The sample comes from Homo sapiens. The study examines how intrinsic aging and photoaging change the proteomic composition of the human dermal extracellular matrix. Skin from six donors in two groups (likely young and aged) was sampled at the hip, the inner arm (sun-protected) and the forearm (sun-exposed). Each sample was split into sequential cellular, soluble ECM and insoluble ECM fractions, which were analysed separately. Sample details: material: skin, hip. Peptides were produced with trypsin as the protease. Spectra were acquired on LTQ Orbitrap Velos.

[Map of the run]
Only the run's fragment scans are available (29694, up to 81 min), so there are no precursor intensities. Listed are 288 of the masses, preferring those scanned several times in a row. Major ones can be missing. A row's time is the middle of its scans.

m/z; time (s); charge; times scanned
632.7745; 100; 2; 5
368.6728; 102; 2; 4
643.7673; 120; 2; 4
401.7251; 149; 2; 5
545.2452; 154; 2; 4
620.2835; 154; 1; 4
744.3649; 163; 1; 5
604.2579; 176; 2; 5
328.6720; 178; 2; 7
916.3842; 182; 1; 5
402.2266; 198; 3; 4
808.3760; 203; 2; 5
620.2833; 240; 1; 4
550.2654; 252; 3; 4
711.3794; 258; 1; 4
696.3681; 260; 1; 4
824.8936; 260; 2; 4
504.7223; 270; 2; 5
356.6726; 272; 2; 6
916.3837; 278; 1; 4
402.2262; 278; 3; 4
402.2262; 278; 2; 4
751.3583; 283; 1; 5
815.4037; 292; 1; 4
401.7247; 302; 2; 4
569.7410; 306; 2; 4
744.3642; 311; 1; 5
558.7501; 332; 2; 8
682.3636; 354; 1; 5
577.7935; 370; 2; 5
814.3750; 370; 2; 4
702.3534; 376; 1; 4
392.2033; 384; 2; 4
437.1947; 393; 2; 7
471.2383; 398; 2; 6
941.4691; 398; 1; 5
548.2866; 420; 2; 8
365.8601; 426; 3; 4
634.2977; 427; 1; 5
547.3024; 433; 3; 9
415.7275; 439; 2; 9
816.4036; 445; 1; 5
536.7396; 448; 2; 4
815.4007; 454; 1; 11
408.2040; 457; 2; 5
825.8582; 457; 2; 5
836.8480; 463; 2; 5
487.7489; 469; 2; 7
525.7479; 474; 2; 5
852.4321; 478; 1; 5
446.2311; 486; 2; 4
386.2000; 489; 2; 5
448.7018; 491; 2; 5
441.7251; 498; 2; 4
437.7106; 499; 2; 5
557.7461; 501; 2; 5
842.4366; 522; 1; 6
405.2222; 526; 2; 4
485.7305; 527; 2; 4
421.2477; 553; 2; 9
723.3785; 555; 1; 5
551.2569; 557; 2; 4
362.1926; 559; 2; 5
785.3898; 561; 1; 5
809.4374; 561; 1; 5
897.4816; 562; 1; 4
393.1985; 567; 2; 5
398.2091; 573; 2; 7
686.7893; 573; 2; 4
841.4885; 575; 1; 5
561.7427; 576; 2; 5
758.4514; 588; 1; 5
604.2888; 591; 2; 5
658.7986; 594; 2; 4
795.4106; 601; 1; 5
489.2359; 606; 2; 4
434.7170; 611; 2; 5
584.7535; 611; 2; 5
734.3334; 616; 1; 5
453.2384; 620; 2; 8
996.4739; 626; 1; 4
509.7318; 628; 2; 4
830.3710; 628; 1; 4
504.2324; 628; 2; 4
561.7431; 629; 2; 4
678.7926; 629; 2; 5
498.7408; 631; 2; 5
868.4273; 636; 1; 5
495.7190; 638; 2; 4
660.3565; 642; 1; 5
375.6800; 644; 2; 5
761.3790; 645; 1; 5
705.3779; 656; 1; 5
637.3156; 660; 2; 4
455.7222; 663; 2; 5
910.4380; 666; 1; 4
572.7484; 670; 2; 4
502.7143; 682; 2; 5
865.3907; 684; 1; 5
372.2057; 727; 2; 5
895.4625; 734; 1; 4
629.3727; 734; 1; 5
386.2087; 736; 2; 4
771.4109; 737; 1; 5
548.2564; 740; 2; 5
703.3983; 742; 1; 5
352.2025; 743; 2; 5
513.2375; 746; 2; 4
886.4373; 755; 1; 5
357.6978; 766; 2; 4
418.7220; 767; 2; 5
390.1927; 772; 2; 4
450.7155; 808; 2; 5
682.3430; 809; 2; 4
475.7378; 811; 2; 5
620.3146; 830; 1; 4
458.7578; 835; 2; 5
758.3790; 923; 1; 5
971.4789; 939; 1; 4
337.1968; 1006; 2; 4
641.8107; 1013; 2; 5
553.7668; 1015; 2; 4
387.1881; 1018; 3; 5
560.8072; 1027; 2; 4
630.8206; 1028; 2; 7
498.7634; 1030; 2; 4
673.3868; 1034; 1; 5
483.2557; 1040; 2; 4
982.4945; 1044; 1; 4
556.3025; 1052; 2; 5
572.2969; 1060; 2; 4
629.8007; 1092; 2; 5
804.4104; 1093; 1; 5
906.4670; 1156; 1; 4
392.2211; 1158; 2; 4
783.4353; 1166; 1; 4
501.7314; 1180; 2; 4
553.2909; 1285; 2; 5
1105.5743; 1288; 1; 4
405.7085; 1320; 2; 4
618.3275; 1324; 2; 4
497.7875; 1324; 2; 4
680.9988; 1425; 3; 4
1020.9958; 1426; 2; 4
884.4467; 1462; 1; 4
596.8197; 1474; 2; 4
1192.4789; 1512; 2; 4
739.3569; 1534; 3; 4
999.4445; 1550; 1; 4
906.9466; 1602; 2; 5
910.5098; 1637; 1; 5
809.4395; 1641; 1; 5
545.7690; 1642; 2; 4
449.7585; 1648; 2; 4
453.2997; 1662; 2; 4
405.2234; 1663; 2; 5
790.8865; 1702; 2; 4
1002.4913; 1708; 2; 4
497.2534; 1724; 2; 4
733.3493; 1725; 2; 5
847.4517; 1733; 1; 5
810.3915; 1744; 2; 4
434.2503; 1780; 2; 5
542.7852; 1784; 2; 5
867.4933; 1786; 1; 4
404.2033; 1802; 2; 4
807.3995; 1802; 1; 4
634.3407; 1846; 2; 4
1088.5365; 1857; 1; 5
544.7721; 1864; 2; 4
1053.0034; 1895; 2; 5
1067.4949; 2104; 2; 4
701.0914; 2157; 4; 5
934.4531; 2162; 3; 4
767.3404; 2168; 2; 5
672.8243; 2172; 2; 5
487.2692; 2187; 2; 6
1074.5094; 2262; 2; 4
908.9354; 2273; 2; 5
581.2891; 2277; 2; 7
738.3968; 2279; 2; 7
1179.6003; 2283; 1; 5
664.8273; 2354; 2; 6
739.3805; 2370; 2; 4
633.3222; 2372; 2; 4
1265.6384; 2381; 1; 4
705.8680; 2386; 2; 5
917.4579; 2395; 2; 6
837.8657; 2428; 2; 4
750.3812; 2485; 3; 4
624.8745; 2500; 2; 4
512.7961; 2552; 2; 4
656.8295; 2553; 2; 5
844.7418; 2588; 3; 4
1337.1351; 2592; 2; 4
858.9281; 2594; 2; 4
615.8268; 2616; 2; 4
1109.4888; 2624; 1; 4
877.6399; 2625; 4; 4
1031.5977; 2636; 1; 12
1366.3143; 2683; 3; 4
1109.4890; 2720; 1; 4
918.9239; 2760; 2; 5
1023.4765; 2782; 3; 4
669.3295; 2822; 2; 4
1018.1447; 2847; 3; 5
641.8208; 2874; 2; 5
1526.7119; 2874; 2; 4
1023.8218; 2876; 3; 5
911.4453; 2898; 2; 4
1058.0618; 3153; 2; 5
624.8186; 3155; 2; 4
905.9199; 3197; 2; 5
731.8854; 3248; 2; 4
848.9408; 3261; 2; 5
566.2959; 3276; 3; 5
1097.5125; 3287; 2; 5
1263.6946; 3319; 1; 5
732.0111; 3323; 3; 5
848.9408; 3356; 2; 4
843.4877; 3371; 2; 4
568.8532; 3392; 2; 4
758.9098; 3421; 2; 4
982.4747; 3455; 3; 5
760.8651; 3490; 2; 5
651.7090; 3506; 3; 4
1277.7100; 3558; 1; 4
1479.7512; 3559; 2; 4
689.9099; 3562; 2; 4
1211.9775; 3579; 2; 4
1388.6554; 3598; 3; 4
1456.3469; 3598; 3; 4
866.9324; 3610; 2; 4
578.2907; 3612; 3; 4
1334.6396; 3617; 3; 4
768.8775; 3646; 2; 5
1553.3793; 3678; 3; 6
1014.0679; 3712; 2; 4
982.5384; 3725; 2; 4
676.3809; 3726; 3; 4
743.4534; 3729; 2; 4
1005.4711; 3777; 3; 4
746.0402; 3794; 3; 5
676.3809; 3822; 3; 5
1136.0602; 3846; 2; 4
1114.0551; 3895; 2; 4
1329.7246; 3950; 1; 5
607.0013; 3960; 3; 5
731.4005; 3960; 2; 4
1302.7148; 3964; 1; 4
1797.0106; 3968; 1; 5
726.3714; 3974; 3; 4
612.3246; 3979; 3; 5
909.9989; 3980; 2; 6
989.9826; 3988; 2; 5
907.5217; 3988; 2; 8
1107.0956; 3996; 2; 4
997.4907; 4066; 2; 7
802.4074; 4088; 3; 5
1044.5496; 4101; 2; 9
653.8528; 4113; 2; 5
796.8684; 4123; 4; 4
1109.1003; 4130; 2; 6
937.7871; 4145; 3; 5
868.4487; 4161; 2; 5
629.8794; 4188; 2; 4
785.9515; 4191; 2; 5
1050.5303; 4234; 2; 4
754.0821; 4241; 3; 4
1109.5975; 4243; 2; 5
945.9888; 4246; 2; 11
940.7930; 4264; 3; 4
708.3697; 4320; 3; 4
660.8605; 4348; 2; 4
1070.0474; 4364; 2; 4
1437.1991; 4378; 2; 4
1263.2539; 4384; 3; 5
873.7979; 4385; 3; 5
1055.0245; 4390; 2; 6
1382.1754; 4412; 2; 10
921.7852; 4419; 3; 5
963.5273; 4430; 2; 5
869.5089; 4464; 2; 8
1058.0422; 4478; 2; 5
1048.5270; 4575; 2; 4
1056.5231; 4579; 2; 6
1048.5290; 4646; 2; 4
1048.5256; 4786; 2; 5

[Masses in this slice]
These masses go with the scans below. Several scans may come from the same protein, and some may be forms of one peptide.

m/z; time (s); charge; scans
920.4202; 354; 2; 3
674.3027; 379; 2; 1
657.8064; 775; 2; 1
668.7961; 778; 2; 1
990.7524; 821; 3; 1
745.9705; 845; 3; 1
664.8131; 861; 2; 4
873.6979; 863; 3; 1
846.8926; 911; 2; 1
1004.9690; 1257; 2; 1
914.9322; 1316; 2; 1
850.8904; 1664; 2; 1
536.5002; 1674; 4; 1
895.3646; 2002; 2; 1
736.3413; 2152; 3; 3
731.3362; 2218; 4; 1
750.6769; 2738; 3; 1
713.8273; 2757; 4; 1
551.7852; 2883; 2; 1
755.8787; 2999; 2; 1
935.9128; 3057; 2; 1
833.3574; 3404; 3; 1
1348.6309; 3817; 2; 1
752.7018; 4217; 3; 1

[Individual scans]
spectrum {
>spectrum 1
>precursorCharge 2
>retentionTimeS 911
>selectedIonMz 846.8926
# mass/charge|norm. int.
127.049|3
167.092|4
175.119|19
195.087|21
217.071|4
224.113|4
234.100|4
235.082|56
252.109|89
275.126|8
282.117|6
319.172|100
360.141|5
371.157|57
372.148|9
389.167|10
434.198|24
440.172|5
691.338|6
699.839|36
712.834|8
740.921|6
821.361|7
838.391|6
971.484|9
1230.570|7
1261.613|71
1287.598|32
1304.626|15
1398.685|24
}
Proposed peptide: NHHGSAQ(deam)EQLRDGSR
Probability correct: 35%
Other possibilities: NHHGSAQEQ(deam)LRDGSR, probability 35%
Annotated peaks (top candidate): 167.092 (internal HG-CO) | 175.119 (y1) | 195.087 (internal HG) | 224.113 (a2) | 234.100 (b2-H2O) | 235.082 (b2-NH3) | 252.109 (b2) | 275.126 (internal HH) | 282.117 (internal HGS) | 319.172 (y3) | 371.157 (b3-H2O) | 389.167 (b3) | 434.198 (y4) | 712.834 (y13-NH3^2) | 1230.570 (y11-NH3) | 1287.598 (y12-NH3) | 1304.626 (y12)

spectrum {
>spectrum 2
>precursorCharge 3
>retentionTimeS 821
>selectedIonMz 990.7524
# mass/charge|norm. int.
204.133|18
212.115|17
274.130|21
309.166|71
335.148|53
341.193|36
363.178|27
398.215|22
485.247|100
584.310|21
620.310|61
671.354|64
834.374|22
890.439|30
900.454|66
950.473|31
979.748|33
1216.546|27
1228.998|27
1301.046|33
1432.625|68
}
Proposed peptide: GHRGSSGSQ(deam)ASDSEGHSENSDTQSVSGHGK
Probability correct: 70%
Other possibilities: GHRGSSGSQASDSEGHSEN(deam)SDTQSVSGHGK, probability 15%; GHRGSSGSQASDSEGHSENSDTQSVSGHGK as its M+1 isotope, probability 5%
Annotated peaks (top candidate): 204.133 (y2) | 341.193 (y3) | 398.215 (y4) | 485.247 (y5) | 584.310 (y6) | 671.354 (y7) | 900.454 (y9) | 1216.546 (y12) | 1432.625 (y14)

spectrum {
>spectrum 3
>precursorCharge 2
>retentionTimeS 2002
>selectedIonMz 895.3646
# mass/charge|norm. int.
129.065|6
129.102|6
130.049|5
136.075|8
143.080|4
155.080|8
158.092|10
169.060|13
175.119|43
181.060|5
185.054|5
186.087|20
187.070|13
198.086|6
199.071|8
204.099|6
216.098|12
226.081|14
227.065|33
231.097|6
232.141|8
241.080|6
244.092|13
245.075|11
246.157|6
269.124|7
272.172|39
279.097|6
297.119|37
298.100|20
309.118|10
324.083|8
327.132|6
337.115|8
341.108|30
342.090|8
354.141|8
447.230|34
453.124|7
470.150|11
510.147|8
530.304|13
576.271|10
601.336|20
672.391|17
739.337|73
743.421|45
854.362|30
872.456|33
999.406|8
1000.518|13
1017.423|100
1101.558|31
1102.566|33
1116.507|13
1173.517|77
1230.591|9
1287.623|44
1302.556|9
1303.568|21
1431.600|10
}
Proposed peptide: EDNEEGVYDYENTGR
Probability correct: 99%
Annotated peaks: 136.075 (imm. Y) | 158.092 (y1-NH3) | 169.060 (internal EG-H2O) | 175.119 (y1) | 187.070 (internal EG) | 198.086 (internal NT-H2O) | 216.098 (internal NT) | 226.081 (internal NE-H2O) | 227.065 (b2-H2O) | 232.141 (y2) | 244.092 (internal NE) | 245.075 (b2) | 279.097 (internal YD) | 341.108 (b3-H2O) | 342.090 (b3-NH3) | 447.230 (y4) | 470.150 (b4-H2O) | 576.271 (y5) | 739.337 (y6) | 854.362 (y7) | 999.406 (y8-H2O) | 1017.423 (y8) | 1173.517 (y10) | 1302.556 (y11) | 1431.600 (y12)

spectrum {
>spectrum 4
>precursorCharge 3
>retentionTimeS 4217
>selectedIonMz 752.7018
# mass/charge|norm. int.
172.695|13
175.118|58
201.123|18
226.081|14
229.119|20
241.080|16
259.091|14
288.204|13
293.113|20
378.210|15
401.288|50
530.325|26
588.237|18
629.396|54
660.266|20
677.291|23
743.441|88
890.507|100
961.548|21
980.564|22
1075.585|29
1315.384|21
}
Proposed peptide: QNAYEAFVEENAFNVEILR
Probability correct: 99%
Annotated peaks: 175.118 (y1) | 201.123 (internal VE-CO) | 226.081 (b2-NH3) | 229.119 (internal VE) | 241.080 (internal EE-H2O) | 259.091 (internal EE) | 288.204 (y2) | 293.113 (internal YE) | 401.288 (y3) | 530.325 (y4) | 588.237 (b5-H2O) | 629.396 (y5) | 660.266 (b6-NH3) | 677.291 (b6) | 743.441 (y6) | 890.507 (y7) | 961.548 (y8) | 1075.585 (y9)

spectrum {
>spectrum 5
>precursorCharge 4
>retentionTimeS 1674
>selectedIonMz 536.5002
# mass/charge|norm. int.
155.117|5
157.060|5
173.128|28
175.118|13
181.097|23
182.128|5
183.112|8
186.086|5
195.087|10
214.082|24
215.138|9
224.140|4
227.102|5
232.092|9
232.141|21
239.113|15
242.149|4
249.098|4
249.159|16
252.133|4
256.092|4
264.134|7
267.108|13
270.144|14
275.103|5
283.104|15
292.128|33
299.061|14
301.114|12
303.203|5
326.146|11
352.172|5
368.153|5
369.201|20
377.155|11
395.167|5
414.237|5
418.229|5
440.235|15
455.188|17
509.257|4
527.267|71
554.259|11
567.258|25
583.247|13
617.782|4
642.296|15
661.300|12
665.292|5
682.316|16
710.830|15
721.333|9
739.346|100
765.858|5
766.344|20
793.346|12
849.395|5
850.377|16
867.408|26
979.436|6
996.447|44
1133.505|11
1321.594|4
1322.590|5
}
Proposed peptide: SGSSLYQVSTHEQPDSAHGR
Probability correct: 99%
Annotated peaks: 175.118 (y1) | 195.087 (internal HG) | 214.082 (b3-H2O) | 232.092 (b3) | 232.141 (y2) | 239.113 (internal TH) | 249.098 (internal HE-H2O) | 264.134 (y5^2) | 267.108 (internal HE) | 292.128 (internal YQ) | 301.114 (b4-H2O) | 326.146 (internal STH) | 352.172 (y3-NH3) | 368.153 (internal THE) | 369.201 (y3) | 377.155 (internal HEQ-H2O) | 395.167 (internal HEQ) | 440.235 (y4) | 455.188 (internal STHE) | 509.257 (y5-H2O) | 527.267 (y5) | 567.258 (y10^2) | 617.782 (y11^2) | 642.296 (y6) | 661.300 (y12^2) | 710.830 (y13^2) | 721.333 (y7-H2O) | 739.346 (y7) | 765.858 (y14-H2O^2) | 766.344 (y14-NH3^2) | 849.395 (y8-H2O) | 850.377 (y8-NH3) | 867.408 (y8) | 979.436 (y9-NH3) | 996.447 (y9) | 1133.505 (y10) | 1321.594 (y12) | 1322.590 (y12 13C)

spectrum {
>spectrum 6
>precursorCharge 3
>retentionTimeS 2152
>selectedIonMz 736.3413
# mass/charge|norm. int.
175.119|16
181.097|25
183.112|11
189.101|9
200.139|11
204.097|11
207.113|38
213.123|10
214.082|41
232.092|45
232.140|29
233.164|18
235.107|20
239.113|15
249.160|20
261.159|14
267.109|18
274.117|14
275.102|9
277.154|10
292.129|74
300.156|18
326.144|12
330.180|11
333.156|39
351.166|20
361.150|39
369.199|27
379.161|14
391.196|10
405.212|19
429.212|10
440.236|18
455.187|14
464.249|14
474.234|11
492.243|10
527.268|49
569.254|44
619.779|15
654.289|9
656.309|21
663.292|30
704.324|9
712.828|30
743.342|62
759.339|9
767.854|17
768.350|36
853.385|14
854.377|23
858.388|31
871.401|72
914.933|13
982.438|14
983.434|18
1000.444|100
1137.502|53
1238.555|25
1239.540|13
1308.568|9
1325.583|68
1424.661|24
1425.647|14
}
Proposed peptide: SGSFIYQVSTHEQSESAHGR
Probability correct: 50%
Other possibilities: SGSFLYQVSTHEQSESAHGR, probability 50%
Annotated peaks (top candidate): 175.119 (y1) | 204.097 (a3) | 207.113 (internal SF-CO) | 214.082 (b3-H2O) | 232.092 (b3) | 232.140 (y2) | 233.164 (internal FI-CO) | 235.107 (internal SF) | 239.113 (internal TH) | 249.160 (internal IY-CO) | 261.159 (internal FI) | 267.109 (internal HE) | 277.154 (internal IY) | 292.129 (internal YQ) | 326.144 (internal STH) | 351.166 (a4) | 361.150 (b4-H2O) | 369.199 (y3) | 379.161 (b4) | 391.196 (internal YQV) | 405.212 (internal IYQ) | 440.236 (y4) | 455.187 (internal STHE) | 464.249 (a5) | 474.234 (b5-H2O) | 492.243 (b5) | 527.268 (y5) | 569.254 (y10^2) | 619.779 (y11^2) | 654.289 (y12-H2O^2) | 656.309 (y6) | 663.292 (y12^2) | 712.828 (y13^2) | 743.342 (y7) | 768.350 (y14-NH3^2) | 853.385 (y8-H2O) | 854.377 (y8-NH3) | 858.388 (y15^2) | 871.401 (y8) | 914.933 (y16^2) | 982.438 (y9-H2O) | 983.434 (y9-H2O 13C) | 1000.444 (y9) | 1137.502 (y10) | 1238.555 (y11) | 1325.583 (y12) | 1424.661 (y13)

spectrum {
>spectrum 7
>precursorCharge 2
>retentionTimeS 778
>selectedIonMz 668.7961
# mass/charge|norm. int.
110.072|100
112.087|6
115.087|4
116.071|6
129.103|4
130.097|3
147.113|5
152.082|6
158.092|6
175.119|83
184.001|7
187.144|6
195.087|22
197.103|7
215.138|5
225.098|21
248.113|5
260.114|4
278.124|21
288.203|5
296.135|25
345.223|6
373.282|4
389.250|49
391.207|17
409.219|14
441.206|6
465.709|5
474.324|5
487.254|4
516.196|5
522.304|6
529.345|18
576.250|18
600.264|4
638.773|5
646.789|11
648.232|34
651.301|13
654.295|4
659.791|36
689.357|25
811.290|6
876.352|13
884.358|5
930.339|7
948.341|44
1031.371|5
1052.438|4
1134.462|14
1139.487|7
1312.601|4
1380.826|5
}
Proposed peptide: HSASQDGQDTIR with a sodium ion in place of a proton (+21.982 Da) (unlocalised)
Probability correct: 90%
Annotated peaks: 110.072 (imm. H) | 112.087 (imm. R-NH3) | 158.092 (y1-NH3) | 175.119 (y1) | 187.144 (internal TI-CO) | 197.103 (a2) | 215.138 (internal TI) | 225.098 (b2) | 278.124 (b3-H2O) | 288.203 (y2) | 296.135 (b3) | 389.250 (y3) | 487.254 (y4-NH3) | 516.196 (b10-H2O^2) | 600.264 (y11^2) | 648.232 (b6) | 659.791 (p-H2O^2) | 689.357 (y6) | 948.341 (b9) | 1031.371 (b10-H2O)

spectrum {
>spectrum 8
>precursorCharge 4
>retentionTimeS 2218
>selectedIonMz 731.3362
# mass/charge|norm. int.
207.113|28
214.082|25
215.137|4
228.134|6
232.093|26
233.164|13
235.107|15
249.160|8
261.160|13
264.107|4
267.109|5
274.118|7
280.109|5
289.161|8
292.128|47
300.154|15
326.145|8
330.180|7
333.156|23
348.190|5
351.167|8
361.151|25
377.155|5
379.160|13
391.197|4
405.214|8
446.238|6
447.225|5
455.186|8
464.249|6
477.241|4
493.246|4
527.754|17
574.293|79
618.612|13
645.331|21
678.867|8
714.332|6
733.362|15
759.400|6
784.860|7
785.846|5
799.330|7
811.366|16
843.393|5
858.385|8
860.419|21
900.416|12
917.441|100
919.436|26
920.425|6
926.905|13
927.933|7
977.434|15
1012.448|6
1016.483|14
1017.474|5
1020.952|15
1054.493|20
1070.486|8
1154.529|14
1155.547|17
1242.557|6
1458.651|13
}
Proposed peptide: SGSFLYQVSTHEQSESTHGQSAPSTGGR
Probability correct: 99%
Annotated peaks: 207.113 (internal SF-CO) | 214.082 (b3-H2O) | 228.134 (internal QV) | 232.093 (b3) | 233.164 (internal FL-CO) | 235.107 (internal SF) | 261.160 (internal FL) | 267.109 (internal HE) | 289.161 (y3) | 292.128 (internal YQ) | 326.145 (internal STH) | 330.180 (internal SFL-H2O) | 348.190 (internal SFL) | 351.167 (a4) | 361.151 (b4-H2O) | 379.160 (b4) | 391.197 (internal YQV) | 405.214 (internal LYQ) | 455.186 (internal STHE) | 477.241 (y5) | 527.754 (y11^2) | 574.293 (y6) | 645.331 (y7) | 784.860 (y16-H2O^2) | 843.393 (y9-NH3) | 858.385 (y17^2) | 860.419 (y9) | 900.416 (y10-NH3) | 917.441 (y10) | 926.905 (y18^2) | 977.434 (y19^2) | 1020.952 (y20^2) | 1054.493 (y11) | 1070.486 (y21^2) | 1155.547 (y12) | 1458.651 (y15)

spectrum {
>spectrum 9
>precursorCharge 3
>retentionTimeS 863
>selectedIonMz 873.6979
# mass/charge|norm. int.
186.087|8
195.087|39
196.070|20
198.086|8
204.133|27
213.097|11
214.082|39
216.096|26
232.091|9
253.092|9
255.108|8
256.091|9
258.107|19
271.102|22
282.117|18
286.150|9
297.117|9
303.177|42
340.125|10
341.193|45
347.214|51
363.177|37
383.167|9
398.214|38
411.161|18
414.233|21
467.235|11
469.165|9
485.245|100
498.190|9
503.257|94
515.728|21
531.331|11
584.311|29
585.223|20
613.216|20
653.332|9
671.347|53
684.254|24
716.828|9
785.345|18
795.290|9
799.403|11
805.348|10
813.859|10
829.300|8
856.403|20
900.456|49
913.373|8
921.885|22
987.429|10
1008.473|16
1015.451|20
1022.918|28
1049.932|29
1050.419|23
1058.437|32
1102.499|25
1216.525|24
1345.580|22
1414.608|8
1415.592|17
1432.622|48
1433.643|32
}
Proposed peptide: GSSGSQASDSEGHSENSDTQSVSGHGK
Probability correct: 99%
Annotated peaks: 195.087 (internal GH) | 198.086 (internal SQ-H2O) | 204.133 (y2) | 214.082 (b3-H2O) | 216.096 (internal SQ) | 232.091 (b3) | 271.102 (b4-H2O) | 282.117 (internal GHS) | 341.193 (y3) | 398.214 (y4) | 411.161 (internal SEGH) | 467.235 (y5-H2O) | 485.245 (y5) | 584.311 (y6) | 585.223 (b13-H2O^2) | 653.332 (y7-H2O) | 671.347 (y7) | 716.828 (y14^2) | 785.345 (y15^2) | 799.403 (y8) | 805.348 (y16-NH3^2) | 813.859 (y16^2) | 900.456 (y9) | 913.373 (y18-NH3^2) | 921.885 (y18^2) | 1022.918 (y20^2) | 1049.932 (y21-NH3^2) | 1058.437 (y21^2) | 1102.499 (y11) | 1345.580 (y13) | 1414.608 (y14-H2O) | 1415.592 (y14-NH3) | 1432.622 (y14)

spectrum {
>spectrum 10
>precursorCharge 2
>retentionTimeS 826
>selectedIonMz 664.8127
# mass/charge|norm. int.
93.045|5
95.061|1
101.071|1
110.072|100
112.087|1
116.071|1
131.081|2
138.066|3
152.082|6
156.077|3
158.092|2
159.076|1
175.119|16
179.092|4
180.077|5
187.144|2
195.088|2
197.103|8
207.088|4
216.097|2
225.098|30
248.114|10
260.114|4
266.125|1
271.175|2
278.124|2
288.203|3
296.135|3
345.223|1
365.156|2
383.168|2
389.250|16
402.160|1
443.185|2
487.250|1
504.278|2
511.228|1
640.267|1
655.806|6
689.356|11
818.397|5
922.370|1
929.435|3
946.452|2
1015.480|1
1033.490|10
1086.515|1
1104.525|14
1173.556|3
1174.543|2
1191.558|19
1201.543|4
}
Proposed peptide: HSASQEGQDTIR
Probability correct: 99%
Annotated peaks: 101.071 (imm. Q) | 110.072 (imm. H) | 112.087 (imm. R-NH3) | 131.081 (internal SA-CO) | 158.092 (y1-NH3) | 159.076 (internal SA) | 175.119 (y1) | 197.103 (a2) | 207.088 (b2-H2O) | 216.097 (internal SQ) | 225.098 (b2) | 271.175 (y2-NH3) | 278.124 (b3-H2O) | 288.203 (y2) | 296.135 (b3) | 365.156 (b4-H2O) | 383.168 (b4) | 389.250 (y3) | 402.160 (internal SQEG) | 443.185 (internal QEGQ) | 487.250 (y4-NH3) | 504.278 (y4) | 511.228 (b5) | 640.267 (b6) | 655.806 (p-H2O^2) | 689.356 (y6) | 818.397 (y7) | 922.370 (b9-H2O) | 929.435 (y8-NH3) | 946.452 (y8) | 1015.480 (y9-H2O) | 1033.490 (y9) | 1086.515 (y10-H2O) | 1104.525 (y10) | 1173.556 (y11-H2O) | 1191.558 (y11)

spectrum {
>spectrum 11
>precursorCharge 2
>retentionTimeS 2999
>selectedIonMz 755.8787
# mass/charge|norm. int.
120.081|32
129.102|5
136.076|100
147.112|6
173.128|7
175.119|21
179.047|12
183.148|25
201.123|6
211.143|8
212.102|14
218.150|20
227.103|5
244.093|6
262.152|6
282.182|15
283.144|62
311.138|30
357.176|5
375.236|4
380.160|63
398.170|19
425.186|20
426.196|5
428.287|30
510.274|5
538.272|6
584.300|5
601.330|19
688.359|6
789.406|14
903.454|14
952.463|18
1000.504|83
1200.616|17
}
Proposed peptide: YFSLPNTSPEISR
Probability correct: 99%
Annotated peaks: 120.081 (imm. F) | 136.076 (imm. Y) | 173.128 (internal SL-CO) | 175.119 (y1) | 183.148 (internal LP-CO) | 201.123 (internal SL) | 211.143 (internal LP) | 212.102 (internal PN) | 227.103 (internal PE) | 262.152 (y2) | 283.144 (a2) | 311.138 (b2) | 375.236 (y3) | 380.160 (b3-H2O) | 398.170 (b3) | 584.300 (y5-NH3) | 601.330 (y5) | 688.359 (y6) | 789.406 (y7) | 903.454 (y8) | 1000.504 (y9) | 1200.616 (y11)

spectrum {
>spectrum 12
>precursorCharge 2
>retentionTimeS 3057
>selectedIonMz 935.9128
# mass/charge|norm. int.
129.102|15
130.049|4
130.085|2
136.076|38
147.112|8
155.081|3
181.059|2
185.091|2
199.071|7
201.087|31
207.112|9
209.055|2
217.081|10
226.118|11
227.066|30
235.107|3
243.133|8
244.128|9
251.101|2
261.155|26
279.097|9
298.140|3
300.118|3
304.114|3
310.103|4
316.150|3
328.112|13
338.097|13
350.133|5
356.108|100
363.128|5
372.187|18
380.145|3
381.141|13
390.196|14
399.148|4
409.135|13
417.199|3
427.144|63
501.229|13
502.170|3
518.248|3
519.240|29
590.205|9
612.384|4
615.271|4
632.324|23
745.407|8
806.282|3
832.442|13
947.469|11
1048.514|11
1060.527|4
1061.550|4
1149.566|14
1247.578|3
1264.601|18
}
Proposed peptide: QDEAYDTTDSLLEENK
Probability correct: 99%
Annotated peaks: 129.102 (y1-H2O) | 130.085 (y1-NH3) | 136.076 (imm. Y) | 147.112 (y1) | 199.071 (internal DT-H2O) | 201.087 (internal EA) | 207.112 (internal AY-CO) | 217.081 (internal DT) | 227.066 (b2-NH3) | 235.107 (internal AY) | 243.133 (internal LE) | 244.128 (y2-NH3) | 251.101 (internal YD-CO) | 261.155 (y2) | 279.097 (internal YD) | 298.140 (internal DSL-H2O) | 304.114 (internal TDS) | 316.150 (internal DSL) | 350.133 (internal AYD) | 356.108 (b3-NH3) | 372.187 (y3-H2O) | 380.145 (internal YDT) | 390.196 (y3) | 417.199 (internal TDSL) | 427.144 (b4-NH3) | 501.229 (y4-H2O) | 519.240 (y4) | 590.205 (b5-NH3) | 632.324 (y5) | 745.407 (y6) | 806.282 (b7-NH3) | 832.442 (y7) | 947.469 (y8) | 1048.514 (y9) | 1149.566 (y10) | 1247.578 (y11-NH3) | 1264.601 (y11)

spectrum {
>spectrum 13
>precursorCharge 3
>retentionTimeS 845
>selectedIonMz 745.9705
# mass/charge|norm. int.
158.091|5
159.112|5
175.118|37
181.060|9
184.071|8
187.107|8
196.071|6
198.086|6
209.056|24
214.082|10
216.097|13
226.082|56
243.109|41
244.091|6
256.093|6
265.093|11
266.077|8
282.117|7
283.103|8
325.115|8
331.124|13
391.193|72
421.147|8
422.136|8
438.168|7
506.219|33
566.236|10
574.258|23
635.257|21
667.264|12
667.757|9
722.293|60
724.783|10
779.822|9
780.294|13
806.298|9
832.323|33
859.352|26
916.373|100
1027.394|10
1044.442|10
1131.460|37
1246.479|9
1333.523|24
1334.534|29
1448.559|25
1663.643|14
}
Proposed peptide: NQGSSVSQDSDSQGHSEDSER
Probability correct: 99%
Annotated peaks: 158.091 (y1-NH3) | 159.112 (internal SV-CO) | 175.118 (y1) | 187.107 (internal SV) | 198.086 (internal SQ-H2O) | 216.097 (internal SQ) | 226.082 (b2-NH3) | 243.109 (b2) | 244.091 (internal QD) | 282.117 (b3-H2O) | 283.103 (b3-NH3) | 331.124 (internal SQD) | 391.193 (y3) | 506.219 (y4) | 566.236 (y10^2) | 635.257 (y5) | 667.264 (y12^2) | 722.293 (y6) | 724.783 (y13^2) | 780.294 (y14-NH3^2) | 832.323 (y15^2) | 859.352 (y7) | 916.373 (y8) | 1027.394 (y9-NH3) | 1044.442 (y9) | 1131.460 (y10) | 1246.479 (y11) | 1333.523 (y12) | 1334.534 (y12 13C) | 1448.559 (y13) | 1663.643 (y15)

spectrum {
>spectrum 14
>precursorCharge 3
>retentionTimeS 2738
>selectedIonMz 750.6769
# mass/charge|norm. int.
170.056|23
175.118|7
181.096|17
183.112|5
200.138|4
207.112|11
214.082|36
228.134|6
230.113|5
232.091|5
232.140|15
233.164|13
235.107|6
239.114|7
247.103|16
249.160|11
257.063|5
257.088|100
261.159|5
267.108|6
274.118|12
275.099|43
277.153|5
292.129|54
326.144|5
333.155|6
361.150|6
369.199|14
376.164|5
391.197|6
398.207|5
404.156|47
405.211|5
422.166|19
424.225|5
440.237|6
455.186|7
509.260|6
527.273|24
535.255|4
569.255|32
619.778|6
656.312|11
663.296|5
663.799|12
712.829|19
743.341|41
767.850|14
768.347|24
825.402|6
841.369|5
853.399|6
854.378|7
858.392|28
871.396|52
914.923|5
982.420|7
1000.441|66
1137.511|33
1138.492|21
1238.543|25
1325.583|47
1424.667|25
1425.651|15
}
Proposed peptide: (carb)-SGSFIYQVSTHEQSESAHGR
Probability correct: 45%
Other possibilities: (carb)-SGSFLYQVSTHEQSESAHGR, probability 45%
Annotated peaks (top candidate): 170.056 (b2-H2O) | 175.118 (y1) | 200.138 (internal QV-CO) | 207.112 (internal SF-CO) | 228.134 (internal QV) | 232.140 (y2) | 233.164 (internal FI-CO) | 235.107 (internal SF) | 239.114 (internal TH) | 247.103 (a3) | 249.160 (internal IY-CO) | 257.088 (b3-H2O) | 261.159 (internal FI) | 267.108 (internal HE) | 275.099 (b3) | 277.153 (internal IY) | 292.129 (internal YQ) | 326.144 (internal STH) | 369.199 (y3) | 391.197 (internal YQV) | 404.156 (b4-H2O) | 405.211 (internal IYQ) | 422.166 (b4) | 424.225 (internal FIY) | 440.237 (y4) | 455.186 (internal STHE) | 509.260 (y5-H2O) | 527.273 (y5) | 535.255 (b5) | 569.255 (y10^2) | 619.778 (y11^2) | 656.312 (y6) | 663.296 (y12^2) | 712.829 (y13^2) | 743.341 (y7) | 767.850 (y14-H2O^2) | 768.347 (y14-NH3^2) | 853.399 (y8-H2O) | 854.378 (y8-NH3) | 858.392 (y15^2) | 871.396 (y8) | 914.923 (y16^2) | 982.420 (y9-H2O) | 1000.441 (y9) | 1137.511 (y10) | 1238.543 (y11) | 1325.583 (y12) | 1424.667 (y13)

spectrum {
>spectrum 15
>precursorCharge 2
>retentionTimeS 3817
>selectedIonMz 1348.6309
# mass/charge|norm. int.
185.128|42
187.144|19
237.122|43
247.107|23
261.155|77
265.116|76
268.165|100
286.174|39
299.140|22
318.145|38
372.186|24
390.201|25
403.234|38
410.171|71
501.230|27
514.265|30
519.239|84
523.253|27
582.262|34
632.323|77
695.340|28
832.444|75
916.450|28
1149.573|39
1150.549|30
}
Against scan 12, this peptide measures about 825.44 Da heavier. The peaks in common include that scan's y2, y3, y4, y5, y7 and y10.
Proposed peptide: IATYYTIQDEAYDTTDSLLEENK
Probability correct: 90%
Annotated peaks: 185.128 (b2) | 237.122 (internal TY-CO) | 247.107 (internal TY-H2O) | 261.155 (y2) | 265.116 (internal TY) | 268.165 (b3-H2O) | 286.174 (b3) | 372.186 (y3-H2O) | 390.201 (y3) | 501.230 (y4-H2O) | 519.239 (y4) | 632.323 (y5) | 695.340 (b6-H2O) | 832.444 (y7) | 1149.573 (y10)

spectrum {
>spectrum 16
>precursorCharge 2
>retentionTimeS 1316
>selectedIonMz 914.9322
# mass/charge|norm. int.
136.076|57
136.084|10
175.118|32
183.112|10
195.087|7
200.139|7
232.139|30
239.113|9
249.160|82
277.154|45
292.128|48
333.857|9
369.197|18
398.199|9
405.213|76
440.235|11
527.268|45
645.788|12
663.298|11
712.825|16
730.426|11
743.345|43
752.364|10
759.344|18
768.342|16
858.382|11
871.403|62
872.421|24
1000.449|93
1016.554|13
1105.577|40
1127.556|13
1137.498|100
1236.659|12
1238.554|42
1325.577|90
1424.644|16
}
Proposed peptide: IYQVSTHEQSESAHGR
Probability correct: 50%
Other possibilities: LYQVSTHEQSESAHGR, probability 50%
Annotated peaks (top candidate): 136.076 (imm. Y) | 175.118 (y1) | 195.087 (internal HG) | 232.139 (y2) | 239.113 (internal TH) | 249.160 (a2) | 277.154 (b2) | 292.128 (internal YQ) | 369.197 (y3) | 405.213 (b3) | 440.235 (y4) | 527.268 (y5) | 663.298 (y12^2) | 712.825 (y13^2) | 743.345 (y7) | 768.342 (y14-NH3^2) | 858.382 (y15^2) | 871.403 (y8) | 1000.449 (y9) | 1137.498 (y10) | 1238.554 (y11) | 1325.577 (y12) | 1424.644 (y13)

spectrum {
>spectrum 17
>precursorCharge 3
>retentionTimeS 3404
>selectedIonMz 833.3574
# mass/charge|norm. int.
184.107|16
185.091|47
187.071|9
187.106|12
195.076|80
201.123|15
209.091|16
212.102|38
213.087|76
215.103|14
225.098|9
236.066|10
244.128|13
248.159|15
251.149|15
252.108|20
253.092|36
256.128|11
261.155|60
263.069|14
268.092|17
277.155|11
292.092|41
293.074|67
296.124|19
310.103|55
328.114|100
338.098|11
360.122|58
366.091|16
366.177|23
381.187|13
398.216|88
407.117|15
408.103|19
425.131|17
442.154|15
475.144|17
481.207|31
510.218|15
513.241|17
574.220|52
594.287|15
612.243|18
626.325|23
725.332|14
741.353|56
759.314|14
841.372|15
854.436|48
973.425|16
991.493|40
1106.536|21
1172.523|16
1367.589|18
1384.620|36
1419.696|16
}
Proposed peptide: NPDDPDM(ox)VDVFMDHLDIDHNK
Probability correct: 90%
Other possibilities: NPDDPDMVDVFM(ox)DHLDIDHNK, probability 5%
Annotated peaks (top candidate): 184.107 (a2) | 185.091 (internal PD-CO) | 187.106 (internal VD-CO) | 195.076 (b2-NH3) | 212.102 (b2) | 213.087 (internal PD) | 215.103 (internal VD) | 225.098 (internal DH-CO) | 244.128 (y2-NH3) | 251.149 (internal HL) | 252.108 (internal HN) | 253.092 (internal DH) | 261.155 (y2) | 263.069 (internal DM(ox)) | 310.103 (b3-NH3) | 328.114 (internal PDD) | 360.122 (internal PDM(ox)) | 366.177 (internal DHL) | 381.187 (y3-NH3) | 398.216 (y3) | 425.131 (b4-NH3) | 442.154 (b4) | 481.207 (internal DHLD) | 513.241 (y4) | 574.220 (internal PDM(ox)VD) | 626.325 (y5) | 741.353 (y6) | 854.436 (y7) | 991.493 (y8) | 1384.620 (y11)

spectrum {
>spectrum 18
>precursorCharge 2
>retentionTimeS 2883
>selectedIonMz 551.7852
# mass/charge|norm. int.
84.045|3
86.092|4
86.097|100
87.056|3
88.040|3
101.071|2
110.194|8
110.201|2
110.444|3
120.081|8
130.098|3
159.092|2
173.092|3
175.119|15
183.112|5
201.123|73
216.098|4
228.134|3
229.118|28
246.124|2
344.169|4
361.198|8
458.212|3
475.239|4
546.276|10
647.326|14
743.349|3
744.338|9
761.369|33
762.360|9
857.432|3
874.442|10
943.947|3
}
Proposed peptide: DLINTANWR
Probability correct: 99%
Annotated peaks: 86.097 (imm. L/I) | 87.056 (imm. N) | 88.040 (a1) | 159.092 (imm. W) | 173.092 (internal TA) | 175.119 (y1) | 201.123 (a2) | 216.098 (internal NT) | 228.134 (internal IN) | 229.118 (b2) | 344.169 (y2-NH3) | 361.198 (y2) | 458.212 (y3-NH3) | 475.239 (y3) | 546.276 (y4) | 647.326 (y5) | 743.349 (y6-H2O) | 744.338 (y6-NH3) | 761.369 (y6) | 857.432 (y7-NH3) | 874.442 (y7)

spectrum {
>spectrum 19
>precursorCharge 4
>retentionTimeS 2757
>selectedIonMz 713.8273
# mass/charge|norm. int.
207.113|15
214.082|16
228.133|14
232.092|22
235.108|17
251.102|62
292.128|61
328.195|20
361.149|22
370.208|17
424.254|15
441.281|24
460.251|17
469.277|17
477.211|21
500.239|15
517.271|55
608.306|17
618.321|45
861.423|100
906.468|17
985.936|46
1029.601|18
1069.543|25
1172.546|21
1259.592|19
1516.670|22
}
Proposed peptide: SGSFLYQVSTHEQSESSHGWTGPSTR
Probability correct: 90%
Annotated peaks: 207.113 (internal SF-CO) | 214.082 (b3-H2O) | 228.133 (internal QV) | 232.092 (b3) | 235.108 (internal SF) | 292.128 (internal YQ) | 361.149 (b4-H2O) | 460.251 (y4) | 500.239 (y5-NH3) | 517.271 (y5) | 618.321 (y6) | 861.423 (y8) | 985.936 (y18^2) | 1172.546 (y11) | 1516.670 (y14)

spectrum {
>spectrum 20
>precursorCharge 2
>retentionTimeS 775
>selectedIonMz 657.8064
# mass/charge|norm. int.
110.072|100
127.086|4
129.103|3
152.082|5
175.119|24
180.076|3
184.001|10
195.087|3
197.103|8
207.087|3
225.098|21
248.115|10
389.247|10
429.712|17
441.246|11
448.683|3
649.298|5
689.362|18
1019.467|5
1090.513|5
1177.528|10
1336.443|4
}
Relative to scan 7, the neutral mass is about 21.98 Da lighter. The peaks in common include that scan's b2, y1, y3 and y6.
Proposed peptide: HSASQDGQDTIR
Probability correct: 99%
Annotated peaks: 110.072 (imm. H) | 175.119 (y1) | 197.103 (a2) | 207.087 (b2-H2O) | 225.098 (b2) | 389.247 (y3) | 649.298 (p-NH3^2) | 689.362 (y6) | 1019.467 (y9) | 1090.513 (y10) | 1177.528 (y11)

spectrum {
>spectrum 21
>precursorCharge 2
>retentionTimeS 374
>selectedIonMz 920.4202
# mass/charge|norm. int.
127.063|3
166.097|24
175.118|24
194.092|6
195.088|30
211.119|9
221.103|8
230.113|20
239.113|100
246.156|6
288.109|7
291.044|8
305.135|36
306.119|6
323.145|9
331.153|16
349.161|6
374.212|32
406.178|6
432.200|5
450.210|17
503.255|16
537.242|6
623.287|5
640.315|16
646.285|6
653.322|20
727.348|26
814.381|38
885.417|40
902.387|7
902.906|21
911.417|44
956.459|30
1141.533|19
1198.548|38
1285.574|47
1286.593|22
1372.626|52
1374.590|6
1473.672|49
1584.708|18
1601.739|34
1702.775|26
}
Proposed peptide: HTQTSSGGQAASSHEQAR
Probability correct: 99%
Annotated peaks: 175.118 (y1) | 211.119 (a2) | 221.103 (b2-H2O) | 230.113 (internal TQ) | 239.113 (b2) | 246.156 (y2) | 349.161 (b3-H2O) | 374.212 (y3) | 450.210 (b4-H2O) | 503.255 (y4) | 537.242 (b5-H2O) | 623.287 (y5-NH3) | 640.315 (y5) | 727.348 (y6) | 814.381 (y7) | 885.417 (y8) | 911.417 (p-H2O^2) | 956.459 (y9) | 1141.533 (y11) | 1198.548 (y12) | 1285.574 (y13) | 1372.626 (y14) | 1473.672 (y15) | 1584.708 (y16-NH3) | 1601.739 (y16) | 1702.775 (y17)

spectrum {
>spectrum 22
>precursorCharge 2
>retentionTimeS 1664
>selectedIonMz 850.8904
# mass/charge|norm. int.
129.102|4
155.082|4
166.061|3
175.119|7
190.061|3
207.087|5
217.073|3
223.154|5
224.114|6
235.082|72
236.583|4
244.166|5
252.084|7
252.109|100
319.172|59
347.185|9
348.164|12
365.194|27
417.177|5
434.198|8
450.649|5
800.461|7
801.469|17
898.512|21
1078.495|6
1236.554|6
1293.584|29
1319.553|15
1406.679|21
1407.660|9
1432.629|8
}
Proposed peptide: NHLGSAWEQ(deam)SRDGSR
Probability correct: 65%
Annotated peaks: 175.119 (y1) | 224.114 (a2) | 235.082 (b2-NH3) | 252.109 (b2) | 319.172 (y3) | 347.185 (b3-H2O) | 348.164 (b3-NH3) | 365.194 (b3) | 417.177 (y4-NH3) | 434.198 (y4) | 1319.553 (y12-NH3)

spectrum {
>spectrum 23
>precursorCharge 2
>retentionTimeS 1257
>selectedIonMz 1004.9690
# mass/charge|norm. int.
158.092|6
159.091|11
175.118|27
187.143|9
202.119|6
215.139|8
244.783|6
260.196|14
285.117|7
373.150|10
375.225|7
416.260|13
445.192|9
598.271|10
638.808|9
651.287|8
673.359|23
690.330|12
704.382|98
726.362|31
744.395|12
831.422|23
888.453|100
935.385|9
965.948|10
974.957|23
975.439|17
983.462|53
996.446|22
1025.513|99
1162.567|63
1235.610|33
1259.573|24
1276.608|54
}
Proposed peptide: WSGSASRN(deam)HHGSAQEQLR
Probability correct: 90%
Annotated peaks: 158.092 (y1-NH3) | 159.091 (imm. W) | 175.118 (y1) | 416.260 (y3) | 673.359 (y5) | 744.395 (y6) | 831.422 (y7) | 888.453 (y8) | 996.446 (p-NH3^2) | 1025.513 (y9) | 1162.567 (y10) | 1259.573 (y11-H2O)

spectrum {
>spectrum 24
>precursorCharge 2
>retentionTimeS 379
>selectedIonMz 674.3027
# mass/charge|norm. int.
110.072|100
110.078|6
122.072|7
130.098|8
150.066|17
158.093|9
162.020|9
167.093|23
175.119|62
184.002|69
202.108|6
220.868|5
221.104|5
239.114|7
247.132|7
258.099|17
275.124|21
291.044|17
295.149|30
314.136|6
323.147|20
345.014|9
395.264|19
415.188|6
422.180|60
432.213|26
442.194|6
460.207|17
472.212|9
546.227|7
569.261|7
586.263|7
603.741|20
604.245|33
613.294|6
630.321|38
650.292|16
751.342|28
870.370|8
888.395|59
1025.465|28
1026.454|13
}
Proposed peptide: GAGHHHTLDSC(cam)R
Probability correct: 99%
Annotated peaks: 110.072 (imm. H) | 158.093 (a3) | 175.119 (y1) | 221.104 (internal HT-H2O) | 239.114 (internal HT) | 247.132 (internal HH-CO) | 275.124 (internal HH) | 295.149 (a4) | 323.147 (b4) | 422.180 (y3) | 432.213 (a5) | 442.194 (b5-H2O) | 460.207 (b5) | 650.292 (y5) | 751.342 (y6) | 888.395 (y7) | 1025.465 (y8)

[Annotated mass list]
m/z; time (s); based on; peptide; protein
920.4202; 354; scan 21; HTQTSSGGQAASSHEQAR; FLG
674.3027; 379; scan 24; GAGHHHTLDSC(cam)R; DSC3 (or a close relative)
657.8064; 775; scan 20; HSASQDGQDTIR; FLG
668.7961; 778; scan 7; HSASQDGQDTIR plus a sodium ion in place of a proton (+21.982 Da), site not determined; FLG
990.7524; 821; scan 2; GHRGSSGSQ(deam)ASDSEGHSENSDTQSVSGHGK (uncertain); FLG
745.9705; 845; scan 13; NQGSSVSQDSDSQGHSEDSER; FLG
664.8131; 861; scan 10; HSASQEGQDTIR; FLG
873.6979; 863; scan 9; GSSGSQASDSEGHSENSDTQSVSGHGK; FLG
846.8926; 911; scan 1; NHHGSAQ(deam)EQLRDGSR (only a guess); FLG, if the peptide is right
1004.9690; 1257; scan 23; WSGSASRN(deam)HHGSAQEQLR; FLG
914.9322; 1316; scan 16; IYQVSTHEQSESAHGR (I or L uncertain); FLG
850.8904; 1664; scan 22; NHLGSAWEQ(deam)SRDGSR (uncertain); FLG, if the peptide is right
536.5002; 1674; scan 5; SGSSLYQVSTHEQPDSAHGR; FLG
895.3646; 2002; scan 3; EDNEEGVYDYENTGR; FLG
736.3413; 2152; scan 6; SGSFIYQVSTHEQSESAHGR (I or L uncertain); FLG
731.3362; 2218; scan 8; SGSFLYQVSTHEQSESTHGQSAPSTGGR; FLG
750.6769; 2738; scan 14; (carb)-SGSFIYQVSTHEQSESAHGR (I or L uncertain); FLG
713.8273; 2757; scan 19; SGSFLYQVSTHEQSESSHGWTGPSTR; FLG
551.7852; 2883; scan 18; DLINTANWR; DSC3
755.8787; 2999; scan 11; YFSLPNTSPEISR; DSC3
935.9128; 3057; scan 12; QDEAYDTTDSLLEENK; FLG
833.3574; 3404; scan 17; NPDDPDM(ox)VDVFMDHLDIDHNK (site uncertain); FLG
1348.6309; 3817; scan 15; IATYYTIQDEAYDTTDSLLEENK; FLG
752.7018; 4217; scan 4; QNAYEAFVEENAFNVEILR; DSC3

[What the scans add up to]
- Scans 2, 3, 5, 6, 7, 8, 9, 10, 12, 13, 14, 15, 16, 17, 19, 20, 21 and 23: 16 peptides of Filaggrin (FLG, P20930). These scans cover residues 47-67, 208-222, 233-255, 413-442, 465-484, 506-517, 616-636, 831-842, 1114-1133, 2087-2114, 2583-2600, 2630-2647 and 2735-2760 of its 4061 residues. Scans 1 and 22 may belong here too.
- Scans 4, 11, 18 and 24: 4 peptides of Desmocollin-3 (DSC3, Q14574). These scans cover residues 357-375, 382-390, 609-621 and 794-805 of its 896 residues. 1 of the peptides could also come from a close relative.